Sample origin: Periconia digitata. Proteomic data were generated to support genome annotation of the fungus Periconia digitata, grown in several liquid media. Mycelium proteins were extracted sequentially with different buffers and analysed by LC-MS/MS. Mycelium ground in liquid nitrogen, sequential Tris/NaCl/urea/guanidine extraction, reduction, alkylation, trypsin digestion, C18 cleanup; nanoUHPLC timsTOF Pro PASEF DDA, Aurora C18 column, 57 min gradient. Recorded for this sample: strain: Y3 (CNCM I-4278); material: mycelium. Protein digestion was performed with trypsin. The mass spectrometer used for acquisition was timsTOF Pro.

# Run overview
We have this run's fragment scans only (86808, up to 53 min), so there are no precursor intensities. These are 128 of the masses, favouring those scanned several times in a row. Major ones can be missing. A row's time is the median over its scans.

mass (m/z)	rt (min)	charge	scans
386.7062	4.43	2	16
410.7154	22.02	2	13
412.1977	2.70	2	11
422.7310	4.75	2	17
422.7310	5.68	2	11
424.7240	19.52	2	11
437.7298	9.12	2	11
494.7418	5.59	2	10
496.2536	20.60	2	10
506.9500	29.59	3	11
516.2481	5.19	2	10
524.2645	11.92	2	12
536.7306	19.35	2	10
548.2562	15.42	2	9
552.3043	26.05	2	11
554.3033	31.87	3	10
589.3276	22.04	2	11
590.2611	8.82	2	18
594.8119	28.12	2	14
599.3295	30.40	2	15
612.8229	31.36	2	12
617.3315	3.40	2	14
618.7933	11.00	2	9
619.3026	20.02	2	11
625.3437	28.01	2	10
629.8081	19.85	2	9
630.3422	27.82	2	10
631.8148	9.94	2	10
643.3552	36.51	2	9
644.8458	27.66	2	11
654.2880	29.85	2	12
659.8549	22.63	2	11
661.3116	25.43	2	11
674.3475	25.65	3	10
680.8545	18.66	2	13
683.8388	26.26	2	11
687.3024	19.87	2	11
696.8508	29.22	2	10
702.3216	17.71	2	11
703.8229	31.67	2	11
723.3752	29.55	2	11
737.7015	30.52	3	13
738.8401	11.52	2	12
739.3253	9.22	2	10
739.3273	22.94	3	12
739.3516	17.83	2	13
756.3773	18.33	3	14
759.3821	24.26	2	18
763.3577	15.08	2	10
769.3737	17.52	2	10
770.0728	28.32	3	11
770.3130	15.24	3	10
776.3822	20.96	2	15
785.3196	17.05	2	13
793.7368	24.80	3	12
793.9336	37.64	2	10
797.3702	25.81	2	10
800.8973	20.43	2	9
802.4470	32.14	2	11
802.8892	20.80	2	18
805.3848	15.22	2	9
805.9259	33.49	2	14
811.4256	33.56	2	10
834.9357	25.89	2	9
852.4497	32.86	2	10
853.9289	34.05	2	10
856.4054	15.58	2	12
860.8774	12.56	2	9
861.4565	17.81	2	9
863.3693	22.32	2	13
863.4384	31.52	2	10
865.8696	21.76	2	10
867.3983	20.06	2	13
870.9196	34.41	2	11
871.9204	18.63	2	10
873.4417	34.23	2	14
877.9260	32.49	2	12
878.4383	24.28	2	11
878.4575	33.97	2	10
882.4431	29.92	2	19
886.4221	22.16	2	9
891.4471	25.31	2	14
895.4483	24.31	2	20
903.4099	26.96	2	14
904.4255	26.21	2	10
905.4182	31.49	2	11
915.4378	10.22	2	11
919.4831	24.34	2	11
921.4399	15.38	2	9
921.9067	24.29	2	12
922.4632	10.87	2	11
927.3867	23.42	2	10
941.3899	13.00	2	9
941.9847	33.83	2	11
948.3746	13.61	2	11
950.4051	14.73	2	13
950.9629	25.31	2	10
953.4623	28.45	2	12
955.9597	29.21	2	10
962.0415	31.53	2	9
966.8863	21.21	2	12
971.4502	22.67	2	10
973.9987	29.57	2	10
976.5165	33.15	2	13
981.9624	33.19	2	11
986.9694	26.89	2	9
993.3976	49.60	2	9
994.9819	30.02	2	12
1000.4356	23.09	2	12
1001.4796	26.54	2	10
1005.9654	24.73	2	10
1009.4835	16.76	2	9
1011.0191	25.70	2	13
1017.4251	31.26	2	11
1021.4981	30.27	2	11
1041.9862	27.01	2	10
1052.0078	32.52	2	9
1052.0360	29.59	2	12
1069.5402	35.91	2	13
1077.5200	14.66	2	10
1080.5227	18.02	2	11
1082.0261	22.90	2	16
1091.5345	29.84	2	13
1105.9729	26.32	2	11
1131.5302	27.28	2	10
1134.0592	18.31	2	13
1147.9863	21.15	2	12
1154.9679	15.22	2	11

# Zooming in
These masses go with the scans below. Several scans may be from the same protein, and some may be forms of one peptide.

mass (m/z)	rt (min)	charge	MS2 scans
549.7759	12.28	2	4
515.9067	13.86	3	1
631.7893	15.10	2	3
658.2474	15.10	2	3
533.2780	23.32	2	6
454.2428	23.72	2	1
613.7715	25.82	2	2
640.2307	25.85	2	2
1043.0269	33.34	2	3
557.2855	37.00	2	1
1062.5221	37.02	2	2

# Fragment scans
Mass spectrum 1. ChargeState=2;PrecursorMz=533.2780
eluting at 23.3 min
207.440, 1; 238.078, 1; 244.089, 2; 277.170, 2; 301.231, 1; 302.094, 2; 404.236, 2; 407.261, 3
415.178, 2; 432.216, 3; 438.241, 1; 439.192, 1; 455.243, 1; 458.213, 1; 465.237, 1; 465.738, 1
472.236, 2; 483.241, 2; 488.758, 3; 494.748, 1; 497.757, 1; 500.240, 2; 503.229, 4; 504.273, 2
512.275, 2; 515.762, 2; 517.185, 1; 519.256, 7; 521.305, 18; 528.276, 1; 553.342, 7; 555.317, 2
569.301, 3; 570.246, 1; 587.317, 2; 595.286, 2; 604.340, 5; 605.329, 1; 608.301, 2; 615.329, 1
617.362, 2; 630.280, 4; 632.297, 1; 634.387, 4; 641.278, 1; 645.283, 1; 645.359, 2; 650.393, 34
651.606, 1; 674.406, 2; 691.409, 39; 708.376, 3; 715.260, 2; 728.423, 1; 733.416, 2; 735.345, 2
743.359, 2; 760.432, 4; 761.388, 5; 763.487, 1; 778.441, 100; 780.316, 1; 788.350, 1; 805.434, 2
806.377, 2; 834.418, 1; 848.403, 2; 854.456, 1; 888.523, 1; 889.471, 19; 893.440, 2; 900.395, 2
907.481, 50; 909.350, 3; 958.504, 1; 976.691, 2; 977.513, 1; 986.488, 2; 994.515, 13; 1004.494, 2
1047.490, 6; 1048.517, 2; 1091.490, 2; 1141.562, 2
Rank 1: ASESGLNFIK (almost certain)
From: Succinate--CoA ligase [ADP-forming] subunit beta, mitochondrial (PDIGIT_LOCUS13543, A0A9W4UTC5)
Identified fragments:
407.261	y3
488.758	y9-H2O^2
497.757	y9^2
504.273	y4-NH3
521.305	y4
617.362	y5-NH3
634.387	y5
641.278	b7-H2O
691.409	y6
760.432	y7-H2O
778.441	y7
788.350	b8-H2O
889.471	y8-H2O
907.481	y8
994.515	y9
Further peaks fit a co-eluting peptide: GDELPPIAPR, charge 2, m/z 532.79; its peaks: b3 302.094, b4 415.178, y5 553.342, y6 650.393

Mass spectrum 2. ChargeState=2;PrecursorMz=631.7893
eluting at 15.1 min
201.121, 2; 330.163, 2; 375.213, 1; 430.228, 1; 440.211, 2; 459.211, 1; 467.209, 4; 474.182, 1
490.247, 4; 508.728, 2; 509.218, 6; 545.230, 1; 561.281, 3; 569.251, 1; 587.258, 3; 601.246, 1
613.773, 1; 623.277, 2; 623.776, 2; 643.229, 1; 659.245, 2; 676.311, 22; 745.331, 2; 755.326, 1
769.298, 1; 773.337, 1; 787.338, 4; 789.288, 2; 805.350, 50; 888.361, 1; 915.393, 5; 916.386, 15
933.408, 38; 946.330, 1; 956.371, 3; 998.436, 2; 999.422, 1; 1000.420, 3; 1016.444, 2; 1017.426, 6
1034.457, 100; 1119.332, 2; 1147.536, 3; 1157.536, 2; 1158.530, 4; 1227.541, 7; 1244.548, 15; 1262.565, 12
Rank 1: DITQEDADEVK (almost certain)
From: Succinate--CoA ligase [ADP-forming] subunit beta, mitochondrial (PDIGIT_LOCUS13543, A0A9W4UTC5)
Identified fragments:
201.121	a2
330.163	b3
440.211	b4-H2O
467.209	y8^2
474.182	internal TQED
490.247	y4
508.728	y9-H2O^2
509.218	y9-NH3^2
561.281	y5
569.251	b5-H2O
587.258	b5
623.277	p-NH3^2
623.776	p-NH3^2 13C
676.311	y6
755.326	b7-H2O
787.338	y7-H2O
805.350	y7
888.361	b8
915.393	y8-H2O
916.386	y8-NH3
933.408	y8
1016.444	y9-H2O
1017.426	y9-NH3
1034.457	y9
1147.536	y10
1262.565	p

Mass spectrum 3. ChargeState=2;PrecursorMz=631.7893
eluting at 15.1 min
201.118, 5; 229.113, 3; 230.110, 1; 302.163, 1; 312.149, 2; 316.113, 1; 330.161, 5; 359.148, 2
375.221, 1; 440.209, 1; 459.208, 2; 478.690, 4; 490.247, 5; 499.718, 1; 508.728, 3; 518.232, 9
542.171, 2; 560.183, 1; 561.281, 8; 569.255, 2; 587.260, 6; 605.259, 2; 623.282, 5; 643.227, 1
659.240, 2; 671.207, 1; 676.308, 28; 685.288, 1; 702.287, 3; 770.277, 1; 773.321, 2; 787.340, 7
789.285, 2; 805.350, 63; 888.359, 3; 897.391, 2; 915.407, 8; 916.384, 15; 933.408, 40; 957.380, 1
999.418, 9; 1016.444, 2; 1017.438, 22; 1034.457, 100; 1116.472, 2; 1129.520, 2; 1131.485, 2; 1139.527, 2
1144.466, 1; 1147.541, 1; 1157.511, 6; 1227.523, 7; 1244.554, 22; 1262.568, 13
Same precursor as scan 2 and at about the same time. The peaks in common include that scan's b8, y4, y5, y6, y7, y8, y9 and y10.
Rank 1: DITQEDADEVK (almost certain)
From: Succinate--CoA ligase [ADP-forming] subunit beta, mitochondrial (PDIGIT_LOCUS13543, A0A9W4UTC5)
Identified fragments:
201.118	a2
229.113	b2
230.110	internal TQ
302.163	a3
312.149	b3-H2O
316.113	internal EDA
330.161	b3
375.221	y3
440.209	b4-H2O
490.247	y4
508.728	y9-H2O^2
561.281	y5
569.255	b5-H2O
587.260	b5
623.282	p-NH3^2
676.308	y6
702.287	b6
773.321	b7
787.340	y7-H2O
805.350	y7
888.359	b8
915.407	y8-H2O
916.384	y8-NH3
933.408	y8
1016.444	y9-H2O
1017.438	y9-NH3
1034.457	y9
1116.472	b10
1129.520	y10-H2O
1147.541	y10
1262.568	p

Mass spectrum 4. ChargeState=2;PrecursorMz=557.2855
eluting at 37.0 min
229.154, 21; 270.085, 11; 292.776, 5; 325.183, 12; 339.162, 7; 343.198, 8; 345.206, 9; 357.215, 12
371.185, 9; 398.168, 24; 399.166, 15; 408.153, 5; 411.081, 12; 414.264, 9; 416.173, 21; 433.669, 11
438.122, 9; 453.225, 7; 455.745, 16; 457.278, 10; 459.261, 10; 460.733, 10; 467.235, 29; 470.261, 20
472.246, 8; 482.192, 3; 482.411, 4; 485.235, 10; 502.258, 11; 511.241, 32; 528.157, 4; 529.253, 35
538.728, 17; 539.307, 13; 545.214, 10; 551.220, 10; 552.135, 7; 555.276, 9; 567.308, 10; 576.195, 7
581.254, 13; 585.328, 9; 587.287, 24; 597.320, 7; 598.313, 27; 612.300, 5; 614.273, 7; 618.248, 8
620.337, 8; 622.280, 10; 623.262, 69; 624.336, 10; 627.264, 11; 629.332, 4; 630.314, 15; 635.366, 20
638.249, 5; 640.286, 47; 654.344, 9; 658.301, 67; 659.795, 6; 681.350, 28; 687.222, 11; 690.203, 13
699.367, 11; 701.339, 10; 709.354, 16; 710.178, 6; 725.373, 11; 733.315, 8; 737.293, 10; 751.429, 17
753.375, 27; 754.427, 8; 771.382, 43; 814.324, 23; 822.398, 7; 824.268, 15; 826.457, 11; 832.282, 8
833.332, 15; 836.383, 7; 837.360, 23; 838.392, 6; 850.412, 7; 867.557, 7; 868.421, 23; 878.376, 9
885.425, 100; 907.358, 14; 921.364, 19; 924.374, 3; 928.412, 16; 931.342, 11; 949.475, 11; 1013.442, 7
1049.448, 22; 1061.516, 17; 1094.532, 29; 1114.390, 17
Rank 1: DATQIEINPL (almost certain)
From: Succinate--CoA ligase [ADP-forming] subunit beta, mitochondrial (PDIGIT_LOCUS13543, A0A9W4UTC5)
Identified fragments:
229.154	y2
325.183	y3-H2O
343.198	y3
398.168	b4-H2O
416.173	b4
470.261	internal IEIN
511.241	b5-H2O
529.253	b5
567.308	y5-H2O
585.328	y5
640.286	b6-H2O
658.301	b6
753.375	b7-H2O
771.382	b7
826.457	y7
868.421	b8-NH3
885.425	b8

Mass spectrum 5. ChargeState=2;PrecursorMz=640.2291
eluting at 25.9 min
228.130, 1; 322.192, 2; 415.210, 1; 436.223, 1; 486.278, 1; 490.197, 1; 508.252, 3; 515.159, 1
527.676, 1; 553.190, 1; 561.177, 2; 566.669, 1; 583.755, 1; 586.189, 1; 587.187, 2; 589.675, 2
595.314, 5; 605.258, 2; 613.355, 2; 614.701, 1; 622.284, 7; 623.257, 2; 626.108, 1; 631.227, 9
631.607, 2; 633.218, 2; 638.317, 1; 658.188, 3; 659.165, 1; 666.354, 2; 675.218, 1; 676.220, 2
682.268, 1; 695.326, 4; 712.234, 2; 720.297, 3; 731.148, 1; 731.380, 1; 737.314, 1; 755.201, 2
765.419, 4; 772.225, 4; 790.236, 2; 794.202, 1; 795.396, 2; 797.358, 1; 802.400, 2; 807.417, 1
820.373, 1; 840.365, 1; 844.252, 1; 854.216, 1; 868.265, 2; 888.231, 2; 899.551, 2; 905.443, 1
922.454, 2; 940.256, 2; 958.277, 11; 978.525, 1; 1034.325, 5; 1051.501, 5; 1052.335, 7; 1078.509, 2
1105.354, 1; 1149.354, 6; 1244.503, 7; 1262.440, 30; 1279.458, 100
Rank 1: LNFDDNADFR, carrying an iron(III) ion in place of three protons (+52.911 Da) at an undetermined site (highly likely)
From: Succinate--CoA ligase [ADP-forming] subunit beta, mitochondrial (PDIGIT_LOCUS13543, A0A9W4UTC5)
Identified fragments:
228.130	b2
322.192	y2
508.252	y4
605.258	y5-NH3
622.284	y5
631.227	p-H2O^2
772.225	b6
790.236	y6
888.231	y7-NH3
940.256	b8-H2O
958.277	b8
1034.325	y8-H2O
1052.335	y8
1105.354	b9
1149.354	y9-NH3
1279.458	p

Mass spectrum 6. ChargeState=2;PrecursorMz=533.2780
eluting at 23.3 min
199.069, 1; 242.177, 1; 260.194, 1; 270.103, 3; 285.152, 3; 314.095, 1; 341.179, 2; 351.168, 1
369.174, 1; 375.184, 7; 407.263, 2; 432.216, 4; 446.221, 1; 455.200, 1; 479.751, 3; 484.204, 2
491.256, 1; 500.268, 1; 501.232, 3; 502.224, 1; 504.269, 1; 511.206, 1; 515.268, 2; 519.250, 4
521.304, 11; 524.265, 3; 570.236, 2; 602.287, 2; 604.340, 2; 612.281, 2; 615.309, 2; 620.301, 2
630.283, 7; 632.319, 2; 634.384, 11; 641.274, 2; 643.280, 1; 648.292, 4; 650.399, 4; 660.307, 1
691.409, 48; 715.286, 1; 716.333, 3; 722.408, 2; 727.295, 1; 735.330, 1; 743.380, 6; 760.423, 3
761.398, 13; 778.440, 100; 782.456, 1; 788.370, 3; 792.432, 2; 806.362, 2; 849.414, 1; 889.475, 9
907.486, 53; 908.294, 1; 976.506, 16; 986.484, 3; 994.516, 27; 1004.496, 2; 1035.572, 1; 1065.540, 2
The same precursor as scan 1 and at about the same time. Recurring here: that scan's y3, y4, y5, y6, y7, y8 and y9.
Rank 1: ASESGLNFIK (almost certain)
From: Succinate--CoA ligase [ADP-forming] subunit beta, mitochondrial (PDIGIT_LOCUS13543, A0A9W4UTC5)
Identified fragments:
260.194	y2
270.103	b3-H2O
285.152	internal GLN
407.263	y3
521.304	y4
634.384	y5
691.409	y6
760.423	y7-H2O
778.440	y7
806.362	b8
889.475	y8-H2O
907.486	y8
976.506	y9-H2O
994.516	y9

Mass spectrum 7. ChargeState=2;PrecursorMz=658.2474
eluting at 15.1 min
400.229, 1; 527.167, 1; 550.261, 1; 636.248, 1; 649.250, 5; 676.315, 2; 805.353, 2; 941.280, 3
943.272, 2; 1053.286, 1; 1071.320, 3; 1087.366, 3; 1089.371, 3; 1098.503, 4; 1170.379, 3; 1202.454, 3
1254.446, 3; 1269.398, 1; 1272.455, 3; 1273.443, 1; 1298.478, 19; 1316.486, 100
Rank 1: DITQEDADEVK plus an iron(III) ion in place of three protons (+52.911 Da), site not determined (about even)
From: Succinate--CoA ligase [ADP-forming] subunit beta, mitochondrial (PDIGIT_LOCUS13543, A0A9W4UTC5), if the peptide is right
Identified fragments:
649.250	p-H2O^2
676.315	y6
941.280	b8
1053.286	b9-NH3
1087.366	y9

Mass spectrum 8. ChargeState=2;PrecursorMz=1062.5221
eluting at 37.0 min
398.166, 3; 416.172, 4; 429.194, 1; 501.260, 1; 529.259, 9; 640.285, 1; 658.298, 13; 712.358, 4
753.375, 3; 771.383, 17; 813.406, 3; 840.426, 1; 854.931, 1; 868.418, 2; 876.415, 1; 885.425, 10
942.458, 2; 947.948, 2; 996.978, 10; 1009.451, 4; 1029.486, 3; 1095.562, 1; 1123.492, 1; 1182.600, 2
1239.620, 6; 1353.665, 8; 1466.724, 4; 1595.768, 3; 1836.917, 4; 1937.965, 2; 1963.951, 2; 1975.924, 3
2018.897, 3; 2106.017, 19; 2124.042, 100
Against scan 4, this peptide measures about 1010.47 Da heavier. Shared peaks include scan 4's b4, b5, b6, b7 and b8. Moved by the same mass: that scan's y2 to 1239.620 (y11 here), y3 to 1353.665 (y12 here), y5 to 1595.768 (y14 here), y7 to 1836.917 (y16 here).
Rank 1: DATQIEINPLSETTDHQVL (almost certain)
From: Succinate--CoA ligase [ADP-forming] subunit beta, mitochondrial (PDIGIT_LOCUS13543, A0A9W4UTC5)
Identified fragments:
398.166	b4-H2O
416.172	b4
501.260	a5
529.259	b5
640.285	b6-H2O
658.298	b6
712.358	y6
753.375	b7-H2O
771.383	b7
813.406	y7
854.931	y15^2
868.418	b8-NH3
885.425	b8
942.458	y8
996.978	b18^2
1029.486	y9
1095.562	b10
1182.600	b11
1239.620	y11
1353.665	y12
1466.724	y13
1595.768	y14
1836.917	y16
1937.965	y17
1975.924	b18-NH3
2124.042	p

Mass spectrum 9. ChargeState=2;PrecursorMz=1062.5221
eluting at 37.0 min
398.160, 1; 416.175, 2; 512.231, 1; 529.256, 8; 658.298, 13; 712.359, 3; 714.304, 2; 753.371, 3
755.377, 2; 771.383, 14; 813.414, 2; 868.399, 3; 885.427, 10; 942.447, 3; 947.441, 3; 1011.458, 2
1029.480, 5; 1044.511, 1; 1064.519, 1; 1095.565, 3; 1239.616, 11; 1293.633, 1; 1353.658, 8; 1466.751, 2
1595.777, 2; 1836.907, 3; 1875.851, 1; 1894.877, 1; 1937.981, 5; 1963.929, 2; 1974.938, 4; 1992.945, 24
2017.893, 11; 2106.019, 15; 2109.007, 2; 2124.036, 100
Same precursor as scan 8 and at about the same time. Recurring here: that scan's y8, y9, y11, y12, y13, y14, y16 and y17.
Rank 1: DATQIEINPLSETTDHQVL (almost certain)
From: Succinate--CoA ligase [ADP-forming] subunit beta, mitochondrial (PDIGIT_LOCUS13543, A0A9W4UTC5)
Identified fragments:
398.160	b4-H2O
416.175	b4
512.231	b5-NH3
529.256	b5
658.298	b6
712.359	y6
753.371	b7-H2O
771.383	b7
813.414	y7
868.399	b8-NH3
885.427	b8
942.447	y8
947.441	b17^2
1011.458	y9-H2O
1029.480	y9
1095.565	b10
1239.616	y11
1293.633	b12-H2O
1353.658	y12
1466.751	y13
1595.777	y14
1836.907	y16
1875.851	b17-H2O
1937.981	y17
1974.938	b18-H2O
1992.945	b18
2124.036	p

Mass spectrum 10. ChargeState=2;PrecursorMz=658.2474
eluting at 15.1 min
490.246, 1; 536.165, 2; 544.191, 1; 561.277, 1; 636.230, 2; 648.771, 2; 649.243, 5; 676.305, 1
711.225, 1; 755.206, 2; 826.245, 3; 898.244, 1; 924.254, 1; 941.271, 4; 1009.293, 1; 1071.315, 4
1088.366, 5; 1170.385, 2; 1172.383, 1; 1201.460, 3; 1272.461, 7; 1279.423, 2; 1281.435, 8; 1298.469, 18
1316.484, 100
Rank 1: DITQEDADEVK + an iron(III) ion in place of three protons (+52.911 Da) (site open) (about even)
From: Succinate--CoA ligase [ADP-forming] subunit beta, mitochondrial (PDIGIT_LOCUS13543, A0A9W4UTC5), if the peptide is right
Identified fragments:
490.246	y4
544.191	y9^2
561.277	y5
649.243	p-H2O^2
676.305	y6
755.206	b6
826.245	b7
924.254	b8-NH3
941.271	b8

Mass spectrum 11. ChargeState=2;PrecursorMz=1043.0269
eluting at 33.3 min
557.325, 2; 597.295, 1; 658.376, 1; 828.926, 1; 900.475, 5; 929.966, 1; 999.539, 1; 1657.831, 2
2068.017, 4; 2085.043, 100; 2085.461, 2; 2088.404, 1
Rank 1: LNGGSPANFLDVGGGATPEAIK (highly likely)
From: Succinate--CoA ligase [ADP-forming] subunit beta, mitochondrial (PDIGIT_LOCUS13543, A0A9W4UTC5)
Identified fragments:
557.325	y5
597.295	b7
658.376	y6
828.926	y17^2
900.475	y10
999.539	y11
2085.043	p

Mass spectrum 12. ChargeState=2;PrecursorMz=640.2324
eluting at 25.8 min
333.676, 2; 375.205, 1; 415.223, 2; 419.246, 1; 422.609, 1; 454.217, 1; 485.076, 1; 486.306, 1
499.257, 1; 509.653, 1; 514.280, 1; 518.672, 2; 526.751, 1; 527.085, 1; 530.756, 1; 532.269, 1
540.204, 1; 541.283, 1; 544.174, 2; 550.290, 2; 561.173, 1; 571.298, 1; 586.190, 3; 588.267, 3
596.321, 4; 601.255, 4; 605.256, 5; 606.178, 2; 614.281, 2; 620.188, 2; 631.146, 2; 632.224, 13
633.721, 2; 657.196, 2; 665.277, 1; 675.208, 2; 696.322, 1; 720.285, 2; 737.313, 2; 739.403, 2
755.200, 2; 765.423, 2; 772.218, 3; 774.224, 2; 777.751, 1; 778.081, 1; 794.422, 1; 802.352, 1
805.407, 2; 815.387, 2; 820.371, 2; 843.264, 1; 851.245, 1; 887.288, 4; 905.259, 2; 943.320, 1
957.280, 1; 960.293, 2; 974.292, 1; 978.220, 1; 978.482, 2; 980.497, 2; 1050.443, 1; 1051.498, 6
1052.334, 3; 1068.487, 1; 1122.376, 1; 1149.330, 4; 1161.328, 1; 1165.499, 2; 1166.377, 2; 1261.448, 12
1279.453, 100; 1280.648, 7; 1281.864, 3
Rank 1: unidentified

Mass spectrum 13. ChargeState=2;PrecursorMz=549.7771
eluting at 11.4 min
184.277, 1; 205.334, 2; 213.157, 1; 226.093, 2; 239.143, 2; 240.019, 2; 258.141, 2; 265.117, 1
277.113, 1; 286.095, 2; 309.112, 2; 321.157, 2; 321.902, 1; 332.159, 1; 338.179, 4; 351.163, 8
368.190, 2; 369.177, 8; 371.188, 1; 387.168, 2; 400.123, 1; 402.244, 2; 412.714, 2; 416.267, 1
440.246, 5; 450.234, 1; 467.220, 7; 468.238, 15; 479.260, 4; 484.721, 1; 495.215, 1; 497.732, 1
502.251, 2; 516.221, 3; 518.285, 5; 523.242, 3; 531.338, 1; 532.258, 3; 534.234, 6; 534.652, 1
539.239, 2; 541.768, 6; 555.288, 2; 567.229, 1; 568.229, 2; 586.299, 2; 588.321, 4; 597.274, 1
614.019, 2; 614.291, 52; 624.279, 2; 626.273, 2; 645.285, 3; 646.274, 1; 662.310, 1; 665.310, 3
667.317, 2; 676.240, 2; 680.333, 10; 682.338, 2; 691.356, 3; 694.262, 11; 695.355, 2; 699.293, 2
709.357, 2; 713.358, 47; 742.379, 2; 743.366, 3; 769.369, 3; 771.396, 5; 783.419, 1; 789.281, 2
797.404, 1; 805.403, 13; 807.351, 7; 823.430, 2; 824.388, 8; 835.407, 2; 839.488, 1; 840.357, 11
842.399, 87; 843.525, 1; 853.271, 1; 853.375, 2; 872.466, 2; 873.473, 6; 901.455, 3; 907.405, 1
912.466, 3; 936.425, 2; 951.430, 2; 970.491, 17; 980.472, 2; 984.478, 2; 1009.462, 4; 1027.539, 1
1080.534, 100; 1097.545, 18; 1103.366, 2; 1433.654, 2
Rank 1: QKEVFEYR (almost certain)
From: Succinate--CoA ligase [ADP-forming] subunit beta, mitochondrial (PDIGIT_LOCUS13543, A0A9W4UTC5)
Identified fragments:
258.141	internal KE
321.157	y2-NH3
338.179	y2
368.190	b3-H2O
369.177	b3-NH3
467.220	y3
468.238	b4-NH3
614.291	y4
695.355	y5-H2O
713.358	y5
743.366	b6-H2O
824.388	y6-H2O
842.399	y6
907.405	b7-NH3
970.491	y7

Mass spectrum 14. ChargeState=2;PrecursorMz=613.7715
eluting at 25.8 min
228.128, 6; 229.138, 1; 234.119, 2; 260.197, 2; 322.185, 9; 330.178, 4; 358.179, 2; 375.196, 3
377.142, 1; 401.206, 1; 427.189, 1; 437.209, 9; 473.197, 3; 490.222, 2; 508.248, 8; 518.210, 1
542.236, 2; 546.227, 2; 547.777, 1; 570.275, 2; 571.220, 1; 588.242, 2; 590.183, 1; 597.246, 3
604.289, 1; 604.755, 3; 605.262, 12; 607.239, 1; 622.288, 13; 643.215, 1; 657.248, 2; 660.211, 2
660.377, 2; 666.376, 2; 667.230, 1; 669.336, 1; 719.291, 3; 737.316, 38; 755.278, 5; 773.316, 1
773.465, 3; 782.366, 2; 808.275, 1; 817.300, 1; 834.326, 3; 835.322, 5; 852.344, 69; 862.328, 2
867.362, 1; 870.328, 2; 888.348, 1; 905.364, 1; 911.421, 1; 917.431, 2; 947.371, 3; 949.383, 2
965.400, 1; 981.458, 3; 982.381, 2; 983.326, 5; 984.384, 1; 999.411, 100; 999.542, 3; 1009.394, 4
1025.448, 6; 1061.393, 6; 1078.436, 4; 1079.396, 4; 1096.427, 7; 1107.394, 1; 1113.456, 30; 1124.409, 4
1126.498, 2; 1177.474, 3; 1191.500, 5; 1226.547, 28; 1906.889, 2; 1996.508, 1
Relative to scan 5, the neutral mass is about 52.92 Da lighter. The peaks in common include that scan's y2, y4 and y5. Shifted by that mass: that scan's b8 to 905.364, y6 to 737.316, y8 to 999.411.
Rank 1: LNFDDNADFR (almost certain)
From: Succinate--CoA ligase [ADP-forming] subunit beta, mitochondrial (PDIGIT_LOCUS13543, A0A9W4UTC5)
Identified fragments:
322.185	y2
358.179	b3-NH3
375.196	b3
377.142	internal NFD
437.209	y3
473.197	b4-NH3
490.222	b4
508.248	y4
604.289	y5-H2O
604.755	p-H2O^2
605.262	b5
622.288	y5
719.291	b6
737.316	y6
773.316	b7-NH3
834.326	y7-H2O
835.322	y7-NH3
852.344	y7
888.348	b8-NH3
905.364	b8
982.381	y8-NH3
999.411	y8
1096.427	y9-NH3
1113.456	y9

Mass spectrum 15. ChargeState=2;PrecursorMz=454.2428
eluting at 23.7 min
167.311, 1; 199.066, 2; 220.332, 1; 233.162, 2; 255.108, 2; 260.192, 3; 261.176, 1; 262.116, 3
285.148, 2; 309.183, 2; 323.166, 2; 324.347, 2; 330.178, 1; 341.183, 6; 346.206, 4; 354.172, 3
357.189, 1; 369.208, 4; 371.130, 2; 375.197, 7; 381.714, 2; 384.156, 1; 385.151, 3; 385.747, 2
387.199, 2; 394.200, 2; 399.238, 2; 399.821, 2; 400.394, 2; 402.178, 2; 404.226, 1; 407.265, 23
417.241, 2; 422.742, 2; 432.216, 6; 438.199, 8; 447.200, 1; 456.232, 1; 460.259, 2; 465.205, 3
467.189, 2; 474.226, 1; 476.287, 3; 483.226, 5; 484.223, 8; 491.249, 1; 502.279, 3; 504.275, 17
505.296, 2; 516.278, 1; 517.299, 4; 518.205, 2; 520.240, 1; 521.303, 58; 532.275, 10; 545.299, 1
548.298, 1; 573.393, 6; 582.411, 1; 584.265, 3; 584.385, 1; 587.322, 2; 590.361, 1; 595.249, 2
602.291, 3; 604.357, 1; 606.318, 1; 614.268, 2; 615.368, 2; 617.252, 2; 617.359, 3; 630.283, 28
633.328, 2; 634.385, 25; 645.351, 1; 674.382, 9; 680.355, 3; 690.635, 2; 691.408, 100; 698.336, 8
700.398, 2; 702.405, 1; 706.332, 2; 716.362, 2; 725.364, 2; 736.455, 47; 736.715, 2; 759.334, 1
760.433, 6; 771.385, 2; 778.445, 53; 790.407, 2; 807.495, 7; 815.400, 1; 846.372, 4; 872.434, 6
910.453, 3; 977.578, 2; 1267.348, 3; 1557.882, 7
Compared with scan 1, the neutral mass is about 158.07 Da lighter. Shared peaks include that scan's y3, y4, y5, y6 and y7.
Rank 1: ESGLNFIK (almost certain)
From: Succinate--CoA ligase [ADP-forming] subunit beta, mitochondrial (PDIGIT_LOCUS13543, A0A9W4UTC5)
Identified fragments:
199.066	b2-H2O
260.192	y2
262.116	internal NF
309.183	y5-NH3^2
346.206	y6^2
375.197	internal LNF
407.265	y3
504.275	y4-NH3
521.303	y4
617.359	y5-NH3
630.283	b6-H2O
634.385	y5
674.382	y6-NH3
691.408	y6
760.433	y7-H2O
778.445	y7

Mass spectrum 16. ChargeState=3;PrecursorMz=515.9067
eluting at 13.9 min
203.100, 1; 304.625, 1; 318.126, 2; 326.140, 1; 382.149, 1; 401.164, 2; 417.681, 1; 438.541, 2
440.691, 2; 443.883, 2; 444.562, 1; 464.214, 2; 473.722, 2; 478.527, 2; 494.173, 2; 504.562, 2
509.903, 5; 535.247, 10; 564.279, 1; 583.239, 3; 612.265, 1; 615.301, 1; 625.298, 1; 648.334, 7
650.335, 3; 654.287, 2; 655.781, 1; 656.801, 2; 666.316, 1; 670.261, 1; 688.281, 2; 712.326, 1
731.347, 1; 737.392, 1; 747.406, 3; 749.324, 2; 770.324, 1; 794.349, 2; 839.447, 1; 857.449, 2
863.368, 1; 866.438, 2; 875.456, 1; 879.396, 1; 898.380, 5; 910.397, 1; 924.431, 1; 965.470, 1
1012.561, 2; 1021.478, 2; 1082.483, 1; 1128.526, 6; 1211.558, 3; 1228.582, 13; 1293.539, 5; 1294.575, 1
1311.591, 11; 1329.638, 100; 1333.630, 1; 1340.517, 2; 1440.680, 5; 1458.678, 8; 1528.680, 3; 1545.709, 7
Rank 1: SETTDHQVLAMDAK (almost certain)
From: Succinate--CoA ligase [ADP-forming] subunit beta, mitochondrial (PDIGIT_LOCUS13543, A0A9W4UTC5)
Identified fragments:
203.100	internal TT
318.126	b3
401.164	b4-H2O
440.691	b8-H2O^2
443.883	y12^3
464.214	y4
509.903	p-H2O^3
535.247	y5
564.279	y10^2
648.334	y6
655.781	b12-H2O^2
656.801	y12-NH3^2
747.406	y7
857.449	y8-H2O
875.456	y8
898.380	b8
1082.483	b10
1211.558	y11-NH3
1228.582	y11
1329.638	y12
1440.680	y13-H2O
1458.678	y13
1545.709	p

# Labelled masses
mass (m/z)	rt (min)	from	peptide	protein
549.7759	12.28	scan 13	QKEVFEYR	Succinate--CoA ligase [ADP-forming] subunit beta, mitochondrial (A0A9W4UTC5)
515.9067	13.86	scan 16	SETTDHQVLAMDAK	Succinate--CoA ligase [ADP-forming] subunit beta, mitochondrial (A0A9W4UTC5)
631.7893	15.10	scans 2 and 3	DITQEDADEVK	Succinate--CoA ligase [ADP-forming] subunit beta, mitochondrial (A0A9W4UTC5)
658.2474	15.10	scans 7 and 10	DITQEDADEVK + an iron(III) ion in place of three protons (+52.911 Da) (site open) (only a guess)	Succinate--CoA ligase [ADP-forming] subunit beta, mitochondrial (A0A9W4UTC5), if the peptide is right
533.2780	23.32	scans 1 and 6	ASESGLNFIK	Succinate--CoA ligase [ADP-forming] subunit beta, mitochondrial (A0A9W4UTC5)
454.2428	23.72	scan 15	ESGLNFIK	Succinate--CoA ligase [ADP-forming] subunit beta, mitochondrial (A0A9W4UTC5)
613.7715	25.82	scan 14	LNFDDNADFR	Succinate--CoA ligase [ADP-forming] subunit beta, mitochondrial (A0A9W4UTC5)
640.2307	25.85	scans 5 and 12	LNFDDNADFR plus an iron(III) ion in place of three protons (+52.911 Da), site not determined	Succinate--CoA ligase [ADP-forming] subunit beta, mitochondrial (A0A9W4UTC5)
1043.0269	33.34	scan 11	LNGGSPANFLDVGGGATPEAIK	Succinate--CoA ligase [ADP-forming] subunit beta, mitochondrial (A0A9W4UTC5)
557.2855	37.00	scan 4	DATQIEINPL	Succinate--CoA ligase [ADP-forming] subunit beta, mitochondrial (A0A9W4UTC5)
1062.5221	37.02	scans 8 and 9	DATQIEINPLSETTDHQVL	Succinate--CoA ligase [ADP-forming] subunit beta, mitochondrial (A0A9W4UTC5)

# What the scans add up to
- Scans 1, 2, 3, 4, 5, 6, 8, 9, 11, 13, 14, 15 and 16: 9 peptides of Succinate--CoA ligase [ADP-forming] subunit beta, mitochondrial (PDIGIT_LOCUS13543, A0A9W4UTC5). These scans cover residues 231-293 and 317-338 of its 443 residues. Scans 7 and 10 may belong here too.